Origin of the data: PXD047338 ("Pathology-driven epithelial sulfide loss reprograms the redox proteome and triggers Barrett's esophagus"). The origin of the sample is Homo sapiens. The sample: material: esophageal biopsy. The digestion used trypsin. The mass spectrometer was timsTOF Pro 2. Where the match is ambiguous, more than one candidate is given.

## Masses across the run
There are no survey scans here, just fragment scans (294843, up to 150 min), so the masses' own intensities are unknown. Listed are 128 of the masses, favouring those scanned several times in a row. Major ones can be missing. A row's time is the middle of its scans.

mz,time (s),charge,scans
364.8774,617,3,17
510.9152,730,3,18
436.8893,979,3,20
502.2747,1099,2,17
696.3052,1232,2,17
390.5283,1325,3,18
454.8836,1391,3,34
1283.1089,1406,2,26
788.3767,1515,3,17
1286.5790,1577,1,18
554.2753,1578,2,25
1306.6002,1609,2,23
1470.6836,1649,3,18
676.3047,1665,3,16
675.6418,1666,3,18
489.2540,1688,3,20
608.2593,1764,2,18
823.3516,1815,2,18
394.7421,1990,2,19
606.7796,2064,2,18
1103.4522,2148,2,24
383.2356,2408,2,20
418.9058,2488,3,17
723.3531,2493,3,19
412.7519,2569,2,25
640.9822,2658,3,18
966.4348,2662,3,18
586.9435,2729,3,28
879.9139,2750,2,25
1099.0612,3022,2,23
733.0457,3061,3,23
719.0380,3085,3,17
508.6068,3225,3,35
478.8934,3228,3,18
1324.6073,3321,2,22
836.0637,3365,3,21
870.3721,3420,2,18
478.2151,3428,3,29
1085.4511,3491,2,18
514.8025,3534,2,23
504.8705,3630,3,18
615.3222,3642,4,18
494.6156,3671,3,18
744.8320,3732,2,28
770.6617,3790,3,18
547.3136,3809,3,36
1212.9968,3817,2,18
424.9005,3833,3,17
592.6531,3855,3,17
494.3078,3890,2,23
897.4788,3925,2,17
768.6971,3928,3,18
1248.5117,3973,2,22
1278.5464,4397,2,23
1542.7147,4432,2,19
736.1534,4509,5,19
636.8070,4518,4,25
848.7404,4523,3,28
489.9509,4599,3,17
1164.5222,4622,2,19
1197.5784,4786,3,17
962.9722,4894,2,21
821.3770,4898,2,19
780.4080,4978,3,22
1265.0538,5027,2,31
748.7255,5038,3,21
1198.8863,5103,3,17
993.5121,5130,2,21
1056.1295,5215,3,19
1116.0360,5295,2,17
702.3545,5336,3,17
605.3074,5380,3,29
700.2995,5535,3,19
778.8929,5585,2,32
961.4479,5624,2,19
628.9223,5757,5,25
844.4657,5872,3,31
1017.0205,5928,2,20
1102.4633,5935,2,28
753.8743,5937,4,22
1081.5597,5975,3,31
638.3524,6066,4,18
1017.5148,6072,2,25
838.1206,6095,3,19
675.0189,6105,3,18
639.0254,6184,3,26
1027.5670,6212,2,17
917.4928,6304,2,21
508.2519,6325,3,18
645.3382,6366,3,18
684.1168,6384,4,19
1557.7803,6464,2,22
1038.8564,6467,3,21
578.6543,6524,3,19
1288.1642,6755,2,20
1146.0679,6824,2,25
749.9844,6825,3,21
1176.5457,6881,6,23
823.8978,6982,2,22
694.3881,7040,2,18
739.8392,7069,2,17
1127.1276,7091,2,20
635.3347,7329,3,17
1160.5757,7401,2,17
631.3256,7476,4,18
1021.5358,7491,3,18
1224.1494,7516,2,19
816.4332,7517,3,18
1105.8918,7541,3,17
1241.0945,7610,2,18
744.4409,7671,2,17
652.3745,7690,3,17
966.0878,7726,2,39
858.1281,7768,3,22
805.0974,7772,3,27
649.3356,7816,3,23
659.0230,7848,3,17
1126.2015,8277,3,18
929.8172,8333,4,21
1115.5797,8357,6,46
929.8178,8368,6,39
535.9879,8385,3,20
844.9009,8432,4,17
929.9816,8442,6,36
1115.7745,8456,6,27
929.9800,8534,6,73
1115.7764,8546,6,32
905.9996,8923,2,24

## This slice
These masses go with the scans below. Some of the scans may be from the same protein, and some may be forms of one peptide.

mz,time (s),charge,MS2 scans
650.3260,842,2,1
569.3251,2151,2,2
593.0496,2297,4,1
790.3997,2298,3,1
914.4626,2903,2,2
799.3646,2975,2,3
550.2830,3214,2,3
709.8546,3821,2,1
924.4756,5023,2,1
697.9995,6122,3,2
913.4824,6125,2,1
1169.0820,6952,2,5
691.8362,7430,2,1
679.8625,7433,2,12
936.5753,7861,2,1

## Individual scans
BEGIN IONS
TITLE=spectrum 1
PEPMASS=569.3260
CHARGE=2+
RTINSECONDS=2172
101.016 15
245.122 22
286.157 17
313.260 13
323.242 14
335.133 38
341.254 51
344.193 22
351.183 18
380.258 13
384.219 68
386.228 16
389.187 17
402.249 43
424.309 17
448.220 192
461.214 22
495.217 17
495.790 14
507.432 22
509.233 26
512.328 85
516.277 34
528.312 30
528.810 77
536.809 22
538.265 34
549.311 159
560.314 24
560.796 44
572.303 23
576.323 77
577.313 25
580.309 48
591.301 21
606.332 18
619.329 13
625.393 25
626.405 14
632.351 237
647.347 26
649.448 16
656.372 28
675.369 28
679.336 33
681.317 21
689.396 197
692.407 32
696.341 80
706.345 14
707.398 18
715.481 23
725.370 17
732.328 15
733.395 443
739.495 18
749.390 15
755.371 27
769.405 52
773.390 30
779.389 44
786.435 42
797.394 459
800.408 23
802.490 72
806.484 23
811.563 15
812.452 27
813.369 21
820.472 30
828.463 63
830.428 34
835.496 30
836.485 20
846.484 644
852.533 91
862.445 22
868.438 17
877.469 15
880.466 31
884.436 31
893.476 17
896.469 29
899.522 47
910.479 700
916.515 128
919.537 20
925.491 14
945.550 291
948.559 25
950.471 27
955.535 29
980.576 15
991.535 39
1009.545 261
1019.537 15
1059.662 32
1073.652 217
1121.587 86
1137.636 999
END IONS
Identified fragments:
- 1137.64: p+
- 910.48: y7+
- 846.48: y7-CH4SO+
- 797.39: y6+
- 733.40: y6-CH4SO+
- 945.55: y8-CH4SO+
- 1009.55: y8+
- 632.35: y5-CH4SO+
- 549.31: y4+
- 696.34: y5+
- 341.25: b3+
- 779.39: y6-H2O+
- 402.25: y3+
- 991.54: y8-H2O+
- 560.31: p-H2O++
- 572.30: b5-NH3+
- 323.24: b3-H2O+
- 313.26: a3+
Proposed sequence: KVITM[Oxidation]FVQR, 0.99
Source protein: X-ray repair cross-complementing protein 5 (XRCC5, P13010)

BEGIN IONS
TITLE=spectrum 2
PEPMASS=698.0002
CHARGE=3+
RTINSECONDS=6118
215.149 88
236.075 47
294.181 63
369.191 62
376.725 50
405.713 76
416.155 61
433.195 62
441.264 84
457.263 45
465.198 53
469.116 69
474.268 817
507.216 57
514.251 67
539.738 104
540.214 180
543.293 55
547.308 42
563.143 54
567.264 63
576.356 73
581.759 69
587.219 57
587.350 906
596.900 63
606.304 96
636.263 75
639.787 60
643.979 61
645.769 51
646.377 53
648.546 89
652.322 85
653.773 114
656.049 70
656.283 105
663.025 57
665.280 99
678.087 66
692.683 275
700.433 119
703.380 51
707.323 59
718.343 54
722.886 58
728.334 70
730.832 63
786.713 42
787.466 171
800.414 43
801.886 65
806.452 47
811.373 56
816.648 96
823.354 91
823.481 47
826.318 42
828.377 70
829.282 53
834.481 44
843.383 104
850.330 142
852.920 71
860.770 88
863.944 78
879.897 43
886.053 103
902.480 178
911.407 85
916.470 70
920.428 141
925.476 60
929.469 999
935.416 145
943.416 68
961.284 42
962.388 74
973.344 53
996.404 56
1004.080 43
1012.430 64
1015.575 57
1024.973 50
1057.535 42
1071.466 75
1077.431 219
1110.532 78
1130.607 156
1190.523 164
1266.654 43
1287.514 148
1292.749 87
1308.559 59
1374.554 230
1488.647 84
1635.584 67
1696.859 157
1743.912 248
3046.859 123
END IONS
Identified fragments:
- 929.47: y16++
- 587.35: y5+
- 474.27: y4+
- 1374.55: b12-H2O+
- 1077.43: b9+
- 902.48: y8+
- 787.47: y7+
- 1190.52: b10+
- 1130.61: y10+
- 1287.51: b11-H2O+
- 700.43: y6+
- 1488.65: b13-NH3+
- 962.39: b8+
- 294.18: y5++
- 416.16: b7-H2O++
- 1015.58: y9+
Proposed sequence: SM[Oxidation]DNNRDLDLDSIIAEVR, 0.90
Source protein: Keratin, type II cytoskeletal 72 (KRT72, Q14CN4) (or a close relative), a common contaminant

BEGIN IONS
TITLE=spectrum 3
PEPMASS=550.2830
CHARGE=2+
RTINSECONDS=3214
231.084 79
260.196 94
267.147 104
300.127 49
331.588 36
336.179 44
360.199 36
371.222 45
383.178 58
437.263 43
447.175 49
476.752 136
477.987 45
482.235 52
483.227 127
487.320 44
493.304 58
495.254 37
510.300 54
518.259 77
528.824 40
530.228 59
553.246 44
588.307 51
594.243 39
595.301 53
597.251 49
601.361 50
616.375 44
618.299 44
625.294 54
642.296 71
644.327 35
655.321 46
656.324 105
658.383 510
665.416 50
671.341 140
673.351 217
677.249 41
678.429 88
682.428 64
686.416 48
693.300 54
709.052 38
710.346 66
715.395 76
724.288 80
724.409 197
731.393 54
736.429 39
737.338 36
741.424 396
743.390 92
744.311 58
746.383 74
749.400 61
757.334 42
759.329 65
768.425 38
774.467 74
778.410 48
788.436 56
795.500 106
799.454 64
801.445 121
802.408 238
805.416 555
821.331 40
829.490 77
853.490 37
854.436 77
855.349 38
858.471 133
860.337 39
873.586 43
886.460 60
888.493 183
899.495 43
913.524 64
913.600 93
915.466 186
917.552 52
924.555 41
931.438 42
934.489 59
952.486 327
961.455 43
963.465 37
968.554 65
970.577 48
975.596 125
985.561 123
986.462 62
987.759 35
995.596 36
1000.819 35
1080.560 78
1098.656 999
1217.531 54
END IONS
Identified fragments:
- 805.42: y7+
- 658.38: y6+
- 741.42: y7-CH4SO+
- 952.49: y8+
- 888.49: y8-CH4SO+
- 267.15: a2+
- 260.20: y2+
- 601.36: y5+
- 300.13: internal-GNQ
- 487.32: y4+
Proposed sequence: FFM[Oxidation]GNQVLK, 0.99
Source protein: X-ray repair cross-complementing protein 5 (XRCC5, P13010)

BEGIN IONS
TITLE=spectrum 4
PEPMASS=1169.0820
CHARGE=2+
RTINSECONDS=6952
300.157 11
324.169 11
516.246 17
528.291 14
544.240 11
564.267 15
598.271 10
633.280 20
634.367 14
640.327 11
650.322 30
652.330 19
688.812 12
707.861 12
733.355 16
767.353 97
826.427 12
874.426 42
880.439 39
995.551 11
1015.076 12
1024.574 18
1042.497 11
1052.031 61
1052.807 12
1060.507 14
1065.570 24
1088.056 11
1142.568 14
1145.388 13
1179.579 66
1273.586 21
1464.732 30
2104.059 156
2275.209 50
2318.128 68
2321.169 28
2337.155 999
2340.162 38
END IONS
Identified fragments:
- 2337.16: p+
- 767.35: y7+
- 1179.58: y11+
- 1052.03: y20++
- 874.43: b8+
- 880.44: y8+
- 1273.59: b12+
- 633.28: b6+
- 652.33: y6+
- 544.24: b5-H2O+
- 1042.50: b10-NH3+
Proposed sequence: YAPTEAQLNAVDALIDSM[Oxidation]SLAK, 0.90
Source protein: X-ray repair cross-complementing protein 5 (XRCC5, P13010)

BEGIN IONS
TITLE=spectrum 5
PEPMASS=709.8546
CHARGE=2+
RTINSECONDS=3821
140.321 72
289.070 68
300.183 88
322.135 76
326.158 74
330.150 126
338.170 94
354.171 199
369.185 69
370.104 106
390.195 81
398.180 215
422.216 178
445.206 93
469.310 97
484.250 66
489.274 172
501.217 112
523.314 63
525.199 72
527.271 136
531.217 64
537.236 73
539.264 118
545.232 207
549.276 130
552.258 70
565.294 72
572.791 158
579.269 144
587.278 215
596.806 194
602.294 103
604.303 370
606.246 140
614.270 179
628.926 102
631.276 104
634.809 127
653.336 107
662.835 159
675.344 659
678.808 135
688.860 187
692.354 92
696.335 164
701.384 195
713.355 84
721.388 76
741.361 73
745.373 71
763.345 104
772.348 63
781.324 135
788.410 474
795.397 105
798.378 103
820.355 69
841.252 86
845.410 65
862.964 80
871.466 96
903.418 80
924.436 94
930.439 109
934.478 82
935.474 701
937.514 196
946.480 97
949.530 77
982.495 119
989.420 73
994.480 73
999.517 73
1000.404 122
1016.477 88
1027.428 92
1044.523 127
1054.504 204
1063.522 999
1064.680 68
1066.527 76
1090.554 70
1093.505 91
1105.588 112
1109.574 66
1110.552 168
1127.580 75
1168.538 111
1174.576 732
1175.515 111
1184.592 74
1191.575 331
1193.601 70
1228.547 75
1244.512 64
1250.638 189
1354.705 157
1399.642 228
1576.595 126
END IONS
Identified fragments:
- 1063.52: y9+
- 935.47: y8+
- 675.34: y6+
- 604.30: y5+
- 1191.58: y10+
- 587.28: y5-NH3+
- 614.27: b5-NH3+
- 489.27: y4+
- 930.44: b8+
- 631.28: b5+
- 798.38: b7-NH3+
- 871.47: y8-CH4SO+
- 338.17: y6++
- 1127.58: y10-CH4SO+
- 999.52: y9-CH4SO+
- 484.25: b4+
Proposed sequence: NIQQM[Oxidation]LADSINR, 0.99
Source protein: SH2 domain-containing protein 4A (SH2D4A, Q9H788)

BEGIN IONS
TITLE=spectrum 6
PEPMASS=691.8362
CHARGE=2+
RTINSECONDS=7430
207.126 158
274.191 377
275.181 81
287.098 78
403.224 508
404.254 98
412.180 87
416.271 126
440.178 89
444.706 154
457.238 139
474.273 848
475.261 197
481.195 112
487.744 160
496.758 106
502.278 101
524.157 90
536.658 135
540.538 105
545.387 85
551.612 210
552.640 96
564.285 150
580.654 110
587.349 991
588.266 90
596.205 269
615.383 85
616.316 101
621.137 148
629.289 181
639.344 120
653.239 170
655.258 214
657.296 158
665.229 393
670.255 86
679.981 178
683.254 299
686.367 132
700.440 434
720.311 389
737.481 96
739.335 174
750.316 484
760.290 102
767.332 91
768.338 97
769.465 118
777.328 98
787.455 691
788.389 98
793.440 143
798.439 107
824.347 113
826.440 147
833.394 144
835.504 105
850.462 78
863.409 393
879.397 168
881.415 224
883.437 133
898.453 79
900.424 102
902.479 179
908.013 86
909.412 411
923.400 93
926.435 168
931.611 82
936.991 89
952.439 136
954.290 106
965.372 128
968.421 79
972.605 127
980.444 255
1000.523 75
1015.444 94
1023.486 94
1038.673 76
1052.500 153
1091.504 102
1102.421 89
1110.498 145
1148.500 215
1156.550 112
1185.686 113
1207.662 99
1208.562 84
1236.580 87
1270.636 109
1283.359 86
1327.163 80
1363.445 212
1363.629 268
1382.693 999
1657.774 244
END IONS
Relative to scan 2, this peptide measures about 709.32 Da lighter. Shared peaks include scan 2's y4+, y5+, y6+ and y7+.
Identified fragments:
- 587.35: y5+
- 474.27: y4+
- 787.46: y7+
- 403.22: y3+
- 700.44: y6+
- 909.41: b8+
- 665.23: b6-H2O+
- 274.19: y2+
- 683.25: b6+
- 596.21: b5+
- 980.44: b9+
- 881.42: a8+
- 926.44: y8+
- 457.24: b4+
- 769.47: y7-H2O+
- 1091.50: b10-H2O+
- 1208.56: b11+
Proposed sequence: DLDLDSIIAEVR and an aluminium ion in place of three protons (+23.958 Da), position not fixed by the fragments, 0.90
Source protein: Keratin, type II cytoskeletal 72 (KRT72, Q14CN4) (or a close relative), a common contaminant

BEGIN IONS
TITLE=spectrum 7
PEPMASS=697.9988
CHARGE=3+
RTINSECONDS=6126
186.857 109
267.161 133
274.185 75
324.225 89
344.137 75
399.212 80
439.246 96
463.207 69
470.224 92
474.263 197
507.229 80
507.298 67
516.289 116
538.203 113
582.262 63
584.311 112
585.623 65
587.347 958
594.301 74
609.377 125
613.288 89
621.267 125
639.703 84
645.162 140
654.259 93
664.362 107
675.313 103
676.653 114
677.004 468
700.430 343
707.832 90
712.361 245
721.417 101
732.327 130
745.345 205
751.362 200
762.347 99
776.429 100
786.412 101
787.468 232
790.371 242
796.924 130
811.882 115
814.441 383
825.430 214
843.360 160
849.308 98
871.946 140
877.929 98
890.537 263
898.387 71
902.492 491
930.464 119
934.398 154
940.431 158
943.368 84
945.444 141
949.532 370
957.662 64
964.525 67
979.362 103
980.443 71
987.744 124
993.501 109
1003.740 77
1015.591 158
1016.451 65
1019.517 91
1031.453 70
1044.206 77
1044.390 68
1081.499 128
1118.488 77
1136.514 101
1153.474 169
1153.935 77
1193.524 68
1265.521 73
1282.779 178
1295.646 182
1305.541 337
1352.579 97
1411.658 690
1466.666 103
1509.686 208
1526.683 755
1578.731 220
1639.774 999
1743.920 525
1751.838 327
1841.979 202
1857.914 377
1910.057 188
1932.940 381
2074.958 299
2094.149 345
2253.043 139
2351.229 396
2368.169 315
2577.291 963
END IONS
The same precursor as scan 2 and at about the same time. Recurring here: that scan's y4+, y5+, y6+, y7+ and y8+.
Identified fragments:
- 587.35: y5+
- 902.49: y8+
- 1857.91: y16+
- 700.43: y6+
- 787.47: y7+
- 474.26: y4+
- 871.95: y15++
- 849.31: b7+
- 274.19: y2+
Proposed sequence: SM[Oxidation]DNNRDLDLDSIIAEVR, 0.99
Source protein: Keratin, type II cytoskeletal 72 (KRT72, Q14CN4) (or a close relative), a common contaminant

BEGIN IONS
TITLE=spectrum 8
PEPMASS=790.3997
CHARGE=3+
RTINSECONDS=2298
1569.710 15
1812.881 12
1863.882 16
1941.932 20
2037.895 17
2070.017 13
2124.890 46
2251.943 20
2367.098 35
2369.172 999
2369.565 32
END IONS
Identified fragments:
- 2369.17: p+
- 1941.93: y17+
- 2070.02: y18+
- 1812.88: y16+
Proposed sequence: VAEKEELEQGSRPAPTLEEEK, 0.60
Source protein: SH2 domain-containing protein 4A (SH2D4A, Q9H788), if the peptide is right

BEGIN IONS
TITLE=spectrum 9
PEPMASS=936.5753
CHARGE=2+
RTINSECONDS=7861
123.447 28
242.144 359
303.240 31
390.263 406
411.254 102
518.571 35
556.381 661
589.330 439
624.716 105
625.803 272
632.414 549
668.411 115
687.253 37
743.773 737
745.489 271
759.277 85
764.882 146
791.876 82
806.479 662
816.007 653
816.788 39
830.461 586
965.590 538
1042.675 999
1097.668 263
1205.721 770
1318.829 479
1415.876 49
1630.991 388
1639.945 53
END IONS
Identified fragments:
- 1042.68: y9+
- 1205.72: y10+
- 806.48: b14-NH3++
- 816.01: y14++
- 830.46: b7+
- 632.41: y5+
- 1318.83: y11+
- 1630.99: y14+
- 745.49: y6+
Proposed sequence: LQIAQLYPISIFIKPK, 0.90
Source protein: Disks large homolog 1 (DLG1, Q12959)

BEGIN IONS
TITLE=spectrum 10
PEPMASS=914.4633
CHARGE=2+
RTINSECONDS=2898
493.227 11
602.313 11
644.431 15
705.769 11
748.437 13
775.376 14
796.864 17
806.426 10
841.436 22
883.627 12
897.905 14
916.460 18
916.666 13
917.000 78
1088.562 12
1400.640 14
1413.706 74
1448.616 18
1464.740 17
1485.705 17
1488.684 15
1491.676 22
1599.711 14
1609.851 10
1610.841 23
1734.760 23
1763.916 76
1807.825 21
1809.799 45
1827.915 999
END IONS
Identified fragments:
- 1827.92: p+
- 1413.71: y13+
- 1088.56: y10+
- 602.31: y11++
- 1609.85: y15+
Proposed sequence: M[Oxidation]APVPLDDSNRPASLTK, 0.90
Source protein: Bcl-2-associated transcription factor 1 (BCLAF1, Q9NYF8)

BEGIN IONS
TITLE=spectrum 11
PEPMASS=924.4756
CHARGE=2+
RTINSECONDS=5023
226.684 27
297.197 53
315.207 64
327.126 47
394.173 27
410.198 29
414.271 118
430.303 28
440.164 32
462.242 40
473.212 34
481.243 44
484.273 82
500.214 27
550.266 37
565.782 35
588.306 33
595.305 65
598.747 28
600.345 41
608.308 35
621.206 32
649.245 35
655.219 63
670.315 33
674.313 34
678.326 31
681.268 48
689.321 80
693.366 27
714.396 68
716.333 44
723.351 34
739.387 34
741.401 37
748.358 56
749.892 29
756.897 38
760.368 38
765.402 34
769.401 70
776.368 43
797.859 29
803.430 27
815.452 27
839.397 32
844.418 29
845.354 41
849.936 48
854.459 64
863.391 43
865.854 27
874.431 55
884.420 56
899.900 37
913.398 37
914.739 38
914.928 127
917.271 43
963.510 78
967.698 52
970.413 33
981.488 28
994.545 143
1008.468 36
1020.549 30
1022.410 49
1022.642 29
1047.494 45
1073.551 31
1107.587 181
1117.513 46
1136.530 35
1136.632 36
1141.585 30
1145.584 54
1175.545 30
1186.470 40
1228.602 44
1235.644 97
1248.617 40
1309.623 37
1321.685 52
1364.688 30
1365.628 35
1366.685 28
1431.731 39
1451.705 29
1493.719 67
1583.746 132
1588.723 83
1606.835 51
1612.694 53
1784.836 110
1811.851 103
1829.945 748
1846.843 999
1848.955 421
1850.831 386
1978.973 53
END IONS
Identified fragments:
- 1107.59: y10+
- 414.27: y4+
- 1235.64: y11+
- 484.27: b4+
- 1493.72: y13+
- 595.31: b5-H2O+
- 315.21: y3+
- 1606.84: y14+
- 1117.51: b10-H2O+
- 600.35: y5+
- 1248.62: b11+
- 1020.55: y9+
- 1364.69: y12+
Proposed sequence: QIIEEQSGSYIWVPAK, 0.90
Source protein: Disks large homolog 1 (DLG1, Q12959)

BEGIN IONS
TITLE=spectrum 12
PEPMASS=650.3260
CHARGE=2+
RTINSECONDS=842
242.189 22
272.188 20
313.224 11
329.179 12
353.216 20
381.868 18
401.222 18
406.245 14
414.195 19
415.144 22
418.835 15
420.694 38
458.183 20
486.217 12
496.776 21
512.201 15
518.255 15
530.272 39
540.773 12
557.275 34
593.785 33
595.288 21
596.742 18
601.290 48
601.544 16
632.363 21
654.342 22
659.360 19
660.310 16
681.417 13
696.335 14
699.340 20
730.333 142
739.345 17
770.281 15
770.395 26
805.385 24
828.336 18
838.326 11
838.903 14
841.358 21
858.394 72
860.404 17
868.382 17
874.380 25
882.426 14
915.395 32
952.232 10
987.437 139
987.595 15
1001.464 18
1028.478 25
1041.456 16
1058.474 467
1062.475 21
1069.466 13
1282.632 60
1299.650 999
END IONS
Identified fragments:
- 1299.65: p+
- 1058.47: y9+
- 730.33: y6+
- 987.44: y8+
- 858.39: y7+
- 601.29: y5+
- 420.69: y7-H2O++
- 593.79: y10++
- 770.40: b7+
- 1028.48: b9+
- 242.19: b2+
- 841.36: y7-NH3+
- 401.22: y3+
- 1041.46: y9-NH3+
- 882.43: b8-NH3+
- 329.18: internal-KAE
- 313.22: b3+
Proposed sequence: LKAEQEAEEPR, 0.99
Source protein: SH2 domain-containing protein 4A (SH2D4A, Q9H788)

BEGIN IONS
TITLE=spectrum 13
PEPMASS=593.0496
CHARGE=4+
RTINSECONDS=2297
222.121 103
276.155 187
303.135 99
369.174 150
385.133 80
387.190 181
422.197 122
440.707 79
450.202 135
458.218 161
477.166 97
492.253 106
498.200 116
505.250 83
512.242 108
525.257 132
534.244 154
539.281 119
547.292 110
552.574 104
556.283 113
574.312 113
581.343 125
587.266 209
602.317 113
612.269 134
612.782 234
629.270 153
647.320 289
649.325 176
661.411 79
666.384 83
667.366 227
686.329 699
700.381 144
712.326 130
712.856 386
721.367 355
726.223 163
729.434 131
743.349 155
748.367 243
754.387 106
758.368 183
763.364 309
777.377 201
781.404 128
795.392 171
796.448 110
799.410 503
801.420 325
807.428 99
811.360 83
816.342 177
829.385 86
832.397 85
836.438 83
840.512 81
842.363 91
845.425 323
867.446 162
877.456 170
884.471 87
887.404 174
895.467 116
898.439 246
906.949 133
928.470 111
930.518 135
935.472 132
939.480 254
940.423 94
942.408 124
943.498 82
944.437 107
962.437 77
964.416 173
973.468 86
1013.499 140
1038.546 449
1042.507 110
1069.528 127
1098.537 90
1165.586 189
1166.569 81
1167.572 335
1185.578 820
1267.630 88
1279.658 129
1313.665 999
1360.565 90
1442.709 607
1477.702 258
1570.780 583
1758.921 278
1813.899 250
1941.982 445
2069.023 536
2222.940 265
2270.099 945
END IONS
Identified fragments:
- 1313.67: y12+
- 2270.10: y20+
- 686.33: b6+
- 1570.78: y14+
- 799.41: b7+
- 712.86: y13-NH3++
- 721.37: y13++
- 845.43: y7+
- 647.32: y5+
- 898.44: y8-H2O+
- 748.37: y6+
- 777.38: y14-NH3++
- 276.16: y2+
- 387.19: y3-H2O+
- 534.24: y4+
- 1013.50: y9+
- 906.95: y16++
- 781.40: b7-H2O+
- 539.28: b5-H2O+
- 928.47: b8+
- 754.39: b14-NH3++
Proposed sequence: VAEKEELEQGSRPAPTLEEEK, 0.99
Source protein: SH2 domain-containing protein 4A (SH2D4A, Q9H788)

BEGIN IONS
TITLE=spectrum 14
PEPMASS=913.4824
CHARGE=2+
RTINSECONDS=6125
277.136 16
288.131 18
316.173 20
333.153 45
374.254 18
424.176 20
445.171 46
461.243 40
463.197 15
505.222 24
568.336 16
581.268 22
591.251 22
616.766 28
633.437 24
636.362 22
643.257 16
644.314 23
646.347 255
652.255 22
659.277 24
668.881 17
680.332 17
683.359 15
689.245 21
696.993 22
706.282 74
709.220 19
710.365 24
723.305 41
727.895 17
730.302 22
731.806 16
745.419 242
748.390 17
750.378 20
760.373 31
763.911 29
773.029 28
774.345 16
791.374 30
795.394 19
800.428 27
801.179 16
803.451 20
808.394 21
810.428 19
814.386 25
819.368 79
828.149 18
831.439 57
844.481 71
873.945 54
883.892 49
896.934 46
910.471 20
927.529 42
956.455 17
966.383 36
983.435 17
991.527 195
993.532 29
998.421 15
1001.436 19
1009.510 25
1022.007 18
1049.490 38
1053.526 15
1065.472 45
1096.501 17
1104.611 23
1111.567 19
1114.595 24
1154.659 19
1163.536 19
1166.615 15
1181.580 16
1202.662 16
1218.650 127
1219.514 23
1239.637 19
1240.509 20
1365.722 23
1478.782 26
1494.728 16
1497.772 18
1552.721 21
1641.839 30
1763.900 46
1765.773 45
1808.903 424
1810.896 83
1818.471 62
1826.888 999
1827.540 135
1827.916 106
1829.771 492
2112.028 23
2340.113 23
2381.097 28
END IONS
Identified fragments:
- 991.53: b8+
- 1218.65: b10+
- 927.53: b8-CH4SO+
- 461.24: b4+
- 710.37: b12-NH3++
- 1365.72: b11+
- 1154.66: b10-CH4SO+
- 1494.73: y12-H2O+
- 683.36: b11++
Proposed sequence: VITM[Oxidation]FVQRQVFAENK, 0.90
Source protein: X-ray repair cross-complementing protein 5 (XRCC5, P13010)
Further peaks fit a co-eluting peptide: QGFEFNIM[Oxidation]VVGQSGLGK (2+), giving b3+ 333.15, y7+ 646.35, b6+ 723.31, y9+ 844.48

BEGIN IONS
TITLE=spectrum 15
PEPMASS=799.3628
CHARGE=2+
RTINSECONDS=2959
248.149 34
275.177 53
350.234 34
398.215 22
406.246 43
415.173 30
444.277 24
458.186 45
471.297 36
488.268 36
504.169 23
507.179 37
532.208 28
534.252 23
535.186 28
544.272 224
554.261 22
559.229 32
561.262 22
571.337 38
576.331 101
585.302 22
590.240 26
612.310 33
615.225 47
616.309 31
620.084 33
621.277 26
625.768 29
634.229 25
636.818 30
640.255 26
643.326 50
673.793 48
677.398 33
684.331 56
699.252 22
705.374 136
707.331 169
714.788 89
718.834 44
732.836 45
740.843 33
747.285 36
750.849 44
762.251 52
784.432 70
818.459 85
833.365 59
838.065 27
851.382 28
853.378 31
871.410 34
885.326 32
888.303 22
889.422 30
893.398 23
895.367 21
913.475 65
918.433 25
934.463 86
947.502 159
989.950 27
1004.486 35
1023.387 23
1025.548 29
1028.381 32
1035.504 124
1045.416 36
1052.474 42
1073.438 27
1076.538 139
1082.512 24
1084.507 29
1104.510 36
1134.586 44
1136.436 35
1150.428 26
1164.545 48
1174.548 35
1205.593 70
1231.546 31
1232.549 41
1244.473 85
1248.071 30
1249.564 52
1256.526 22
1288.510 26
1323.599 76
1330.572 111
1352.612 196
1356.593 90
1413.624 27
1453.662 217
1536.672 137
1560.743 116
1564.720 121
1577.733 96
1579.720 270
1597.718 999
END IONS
Identified fragments:
- 1597.72: p+
- 1453.66: y12+
- 1352.61: y11+
- 947.50: y8+
- 1076.54: y9+
- 705.37: y6+
- 576.33: y5+
- 818.46: y7+
- 1205.59: y10+
- 762.25: b7-H2O+
- 458.19: b5-CH4SO+
- 1136.44: b10+
- 444.28: y4-H2O+
- 504.17: b5-H2O+
Proposed sequence: GSTM[Oxidation]EEELENITTK, 0.99
Source protein: Cytosolic phospholipase A2 (PLA2G4A, P47712)
Further peaks fit a co-eluting peptide: TSASDVTNIYPGDAGK (2+), giving y6+ 544.27, y7+ 707.33, b9+ 889.42, y9+ 934.46, y10+ 1035.50

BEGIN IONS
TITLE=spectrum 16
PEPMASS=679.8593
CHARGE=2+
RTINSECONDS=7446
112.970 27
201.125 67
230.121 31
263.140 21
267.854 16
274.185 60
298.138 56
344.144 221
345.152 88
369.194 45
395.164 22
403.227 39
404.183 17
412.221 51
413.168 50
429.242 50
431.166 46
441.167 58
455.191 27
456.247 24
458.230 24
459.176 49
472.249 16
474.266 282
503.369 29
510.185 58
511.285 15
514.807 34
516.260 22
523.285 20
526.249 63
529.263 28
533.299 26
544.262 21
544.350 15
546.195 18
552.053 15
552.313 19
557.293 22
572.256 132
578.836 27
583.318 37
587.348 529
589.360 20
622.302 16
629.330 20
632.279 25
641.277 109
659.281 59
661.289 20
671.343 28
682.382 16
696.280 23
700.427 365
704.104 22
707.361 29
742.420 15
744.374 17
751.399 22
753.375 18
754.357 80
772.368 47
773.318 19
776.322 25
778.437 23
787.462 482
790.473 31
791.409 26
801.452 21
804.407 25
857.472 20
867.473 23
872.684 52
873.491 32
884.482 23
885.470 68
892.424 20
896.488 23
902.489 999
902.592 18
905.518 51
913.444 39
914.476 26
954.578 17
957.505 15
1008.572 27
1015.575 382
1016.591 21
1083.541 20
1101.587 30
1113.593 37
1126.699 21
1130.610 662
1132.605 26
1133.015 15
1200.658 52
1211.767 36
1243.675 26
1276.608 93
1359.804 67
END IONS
Against scan 6, this peptide measures about 23.95 Da lighter. Recurring here: that scan's y2+, y3+, y4+, y5+, y6+ and y7+. Moved by the same mass: that scan's b5+ to 572.26, y8+ to 902.49.
Identified fragments:
- 902.49: y8+
- 1130.61: y10+
- 587.35: y5+
- 787.46: y7+
- 1015.58: y9+
- 700.43: y6+
- 474.27: y4+
- 344.14: b3+
- 572.26: b5+
- 641.28: b6-H2O+
- 754.36: b7-H2O+
- 885.47: y8-NH3+
- 201.13: a2+
- 274.19: y2+
- 659.28: b6+
- 772.37: b7+
- 403.23: y3+
- 1113.59: y10-NH3+
- 671.34: p-NH3++
- 1243.68: y11+
- 456.25: y4-H2O+
- 884.48: y8-H2O+
- 557.29: y10-NH3++
- 544.26: a5+
- 744.37: a7+
Proposed sequence: DLDLDSIIAEVR, 0.99
Source protein: Keratin, type II cytoskeletal 72 (KRT72, Q14CN4) (or a close relative), a common contaminant

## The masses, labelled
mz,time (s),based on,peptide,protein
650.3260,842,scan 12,LKAEQEAEEPR,SH2D4A
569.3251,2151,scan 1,KVITM[Oxidation]FVQR,XRCC5
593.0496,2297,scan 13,VAEKEELEQGSRPAPTLEEEK,SH2D4A
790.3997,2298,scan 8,VAEKEELEQGSRPAPTLEEEK (uncertain),"SH2D4A, if the peptide is right"
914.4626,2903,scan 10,M[Oxidation]APVPLDDSNRPASLTK,BCLAF1
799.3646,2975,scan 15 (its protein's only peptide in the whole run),GSTM[Oxidation]EEELENITTK,PLA2G4A (rests on one peptide)
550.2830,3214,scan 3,FFM[Oxidation]GNQVLK,XRCC5
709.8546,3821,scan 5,NIQQM[Oxidation]LADSINR,SH2D4A
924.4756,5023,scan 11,QIIEEQSGSYIWVPAK,DLG1
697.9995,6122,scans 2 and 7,SM[Oxidation]DNNRDLDLDSIIAEVR,"KRT72 (or a close relative), a contaminant"
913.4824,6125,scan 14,VITM[Oxidation]FVQRQVFAENK,XRCC5
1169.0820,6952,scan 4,YAPTEAQLNAVDALIDSM[Oxidation]SLAK,XRCC5
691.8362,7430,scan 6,DLDLDSIIAEVR with an aluminium ion in place of three protons (+23.958 Da); the site is not settled,"KRT72 (or a close relative), a contaminant"
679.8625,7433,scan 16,DLDLDSIIAEVR,"KRT72 (or a close relative), a contaminant"
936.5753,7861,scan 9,LQIAQLYPISIFIKPK,DLG1

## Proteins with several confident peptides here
- Scans 1, 3, 4 and 14: 4 peptides of X-ray repair cross-complementing protein 5 (XRCC5, P13010). These scans cover residues 36-51, 355-363 and 444-465 of its 732 residues.
- Scans 2, 6, 7 and 16: 2 peptides of Keratin, type II cytoskeletal 72 (KRT72, Q14CN4), a common contaminant. These scans cover residues 283-300 of its 511 residues. Each could also come from a close relative.
- Scans 5, 12 and 13: 3 peptides of SH2 domain-containing protein 4A (SH2D4A, Q9H788). These scans cover residues 104-114, 149-169 and 179-190 of its 454 residues. Scan 8 may belong here too.
- Scans 9 and 11: 2 peptides of Disks large homolog 1 (DLG1, Q12959). These scans cover residues 818-833 and 886-901 of its 904 residues.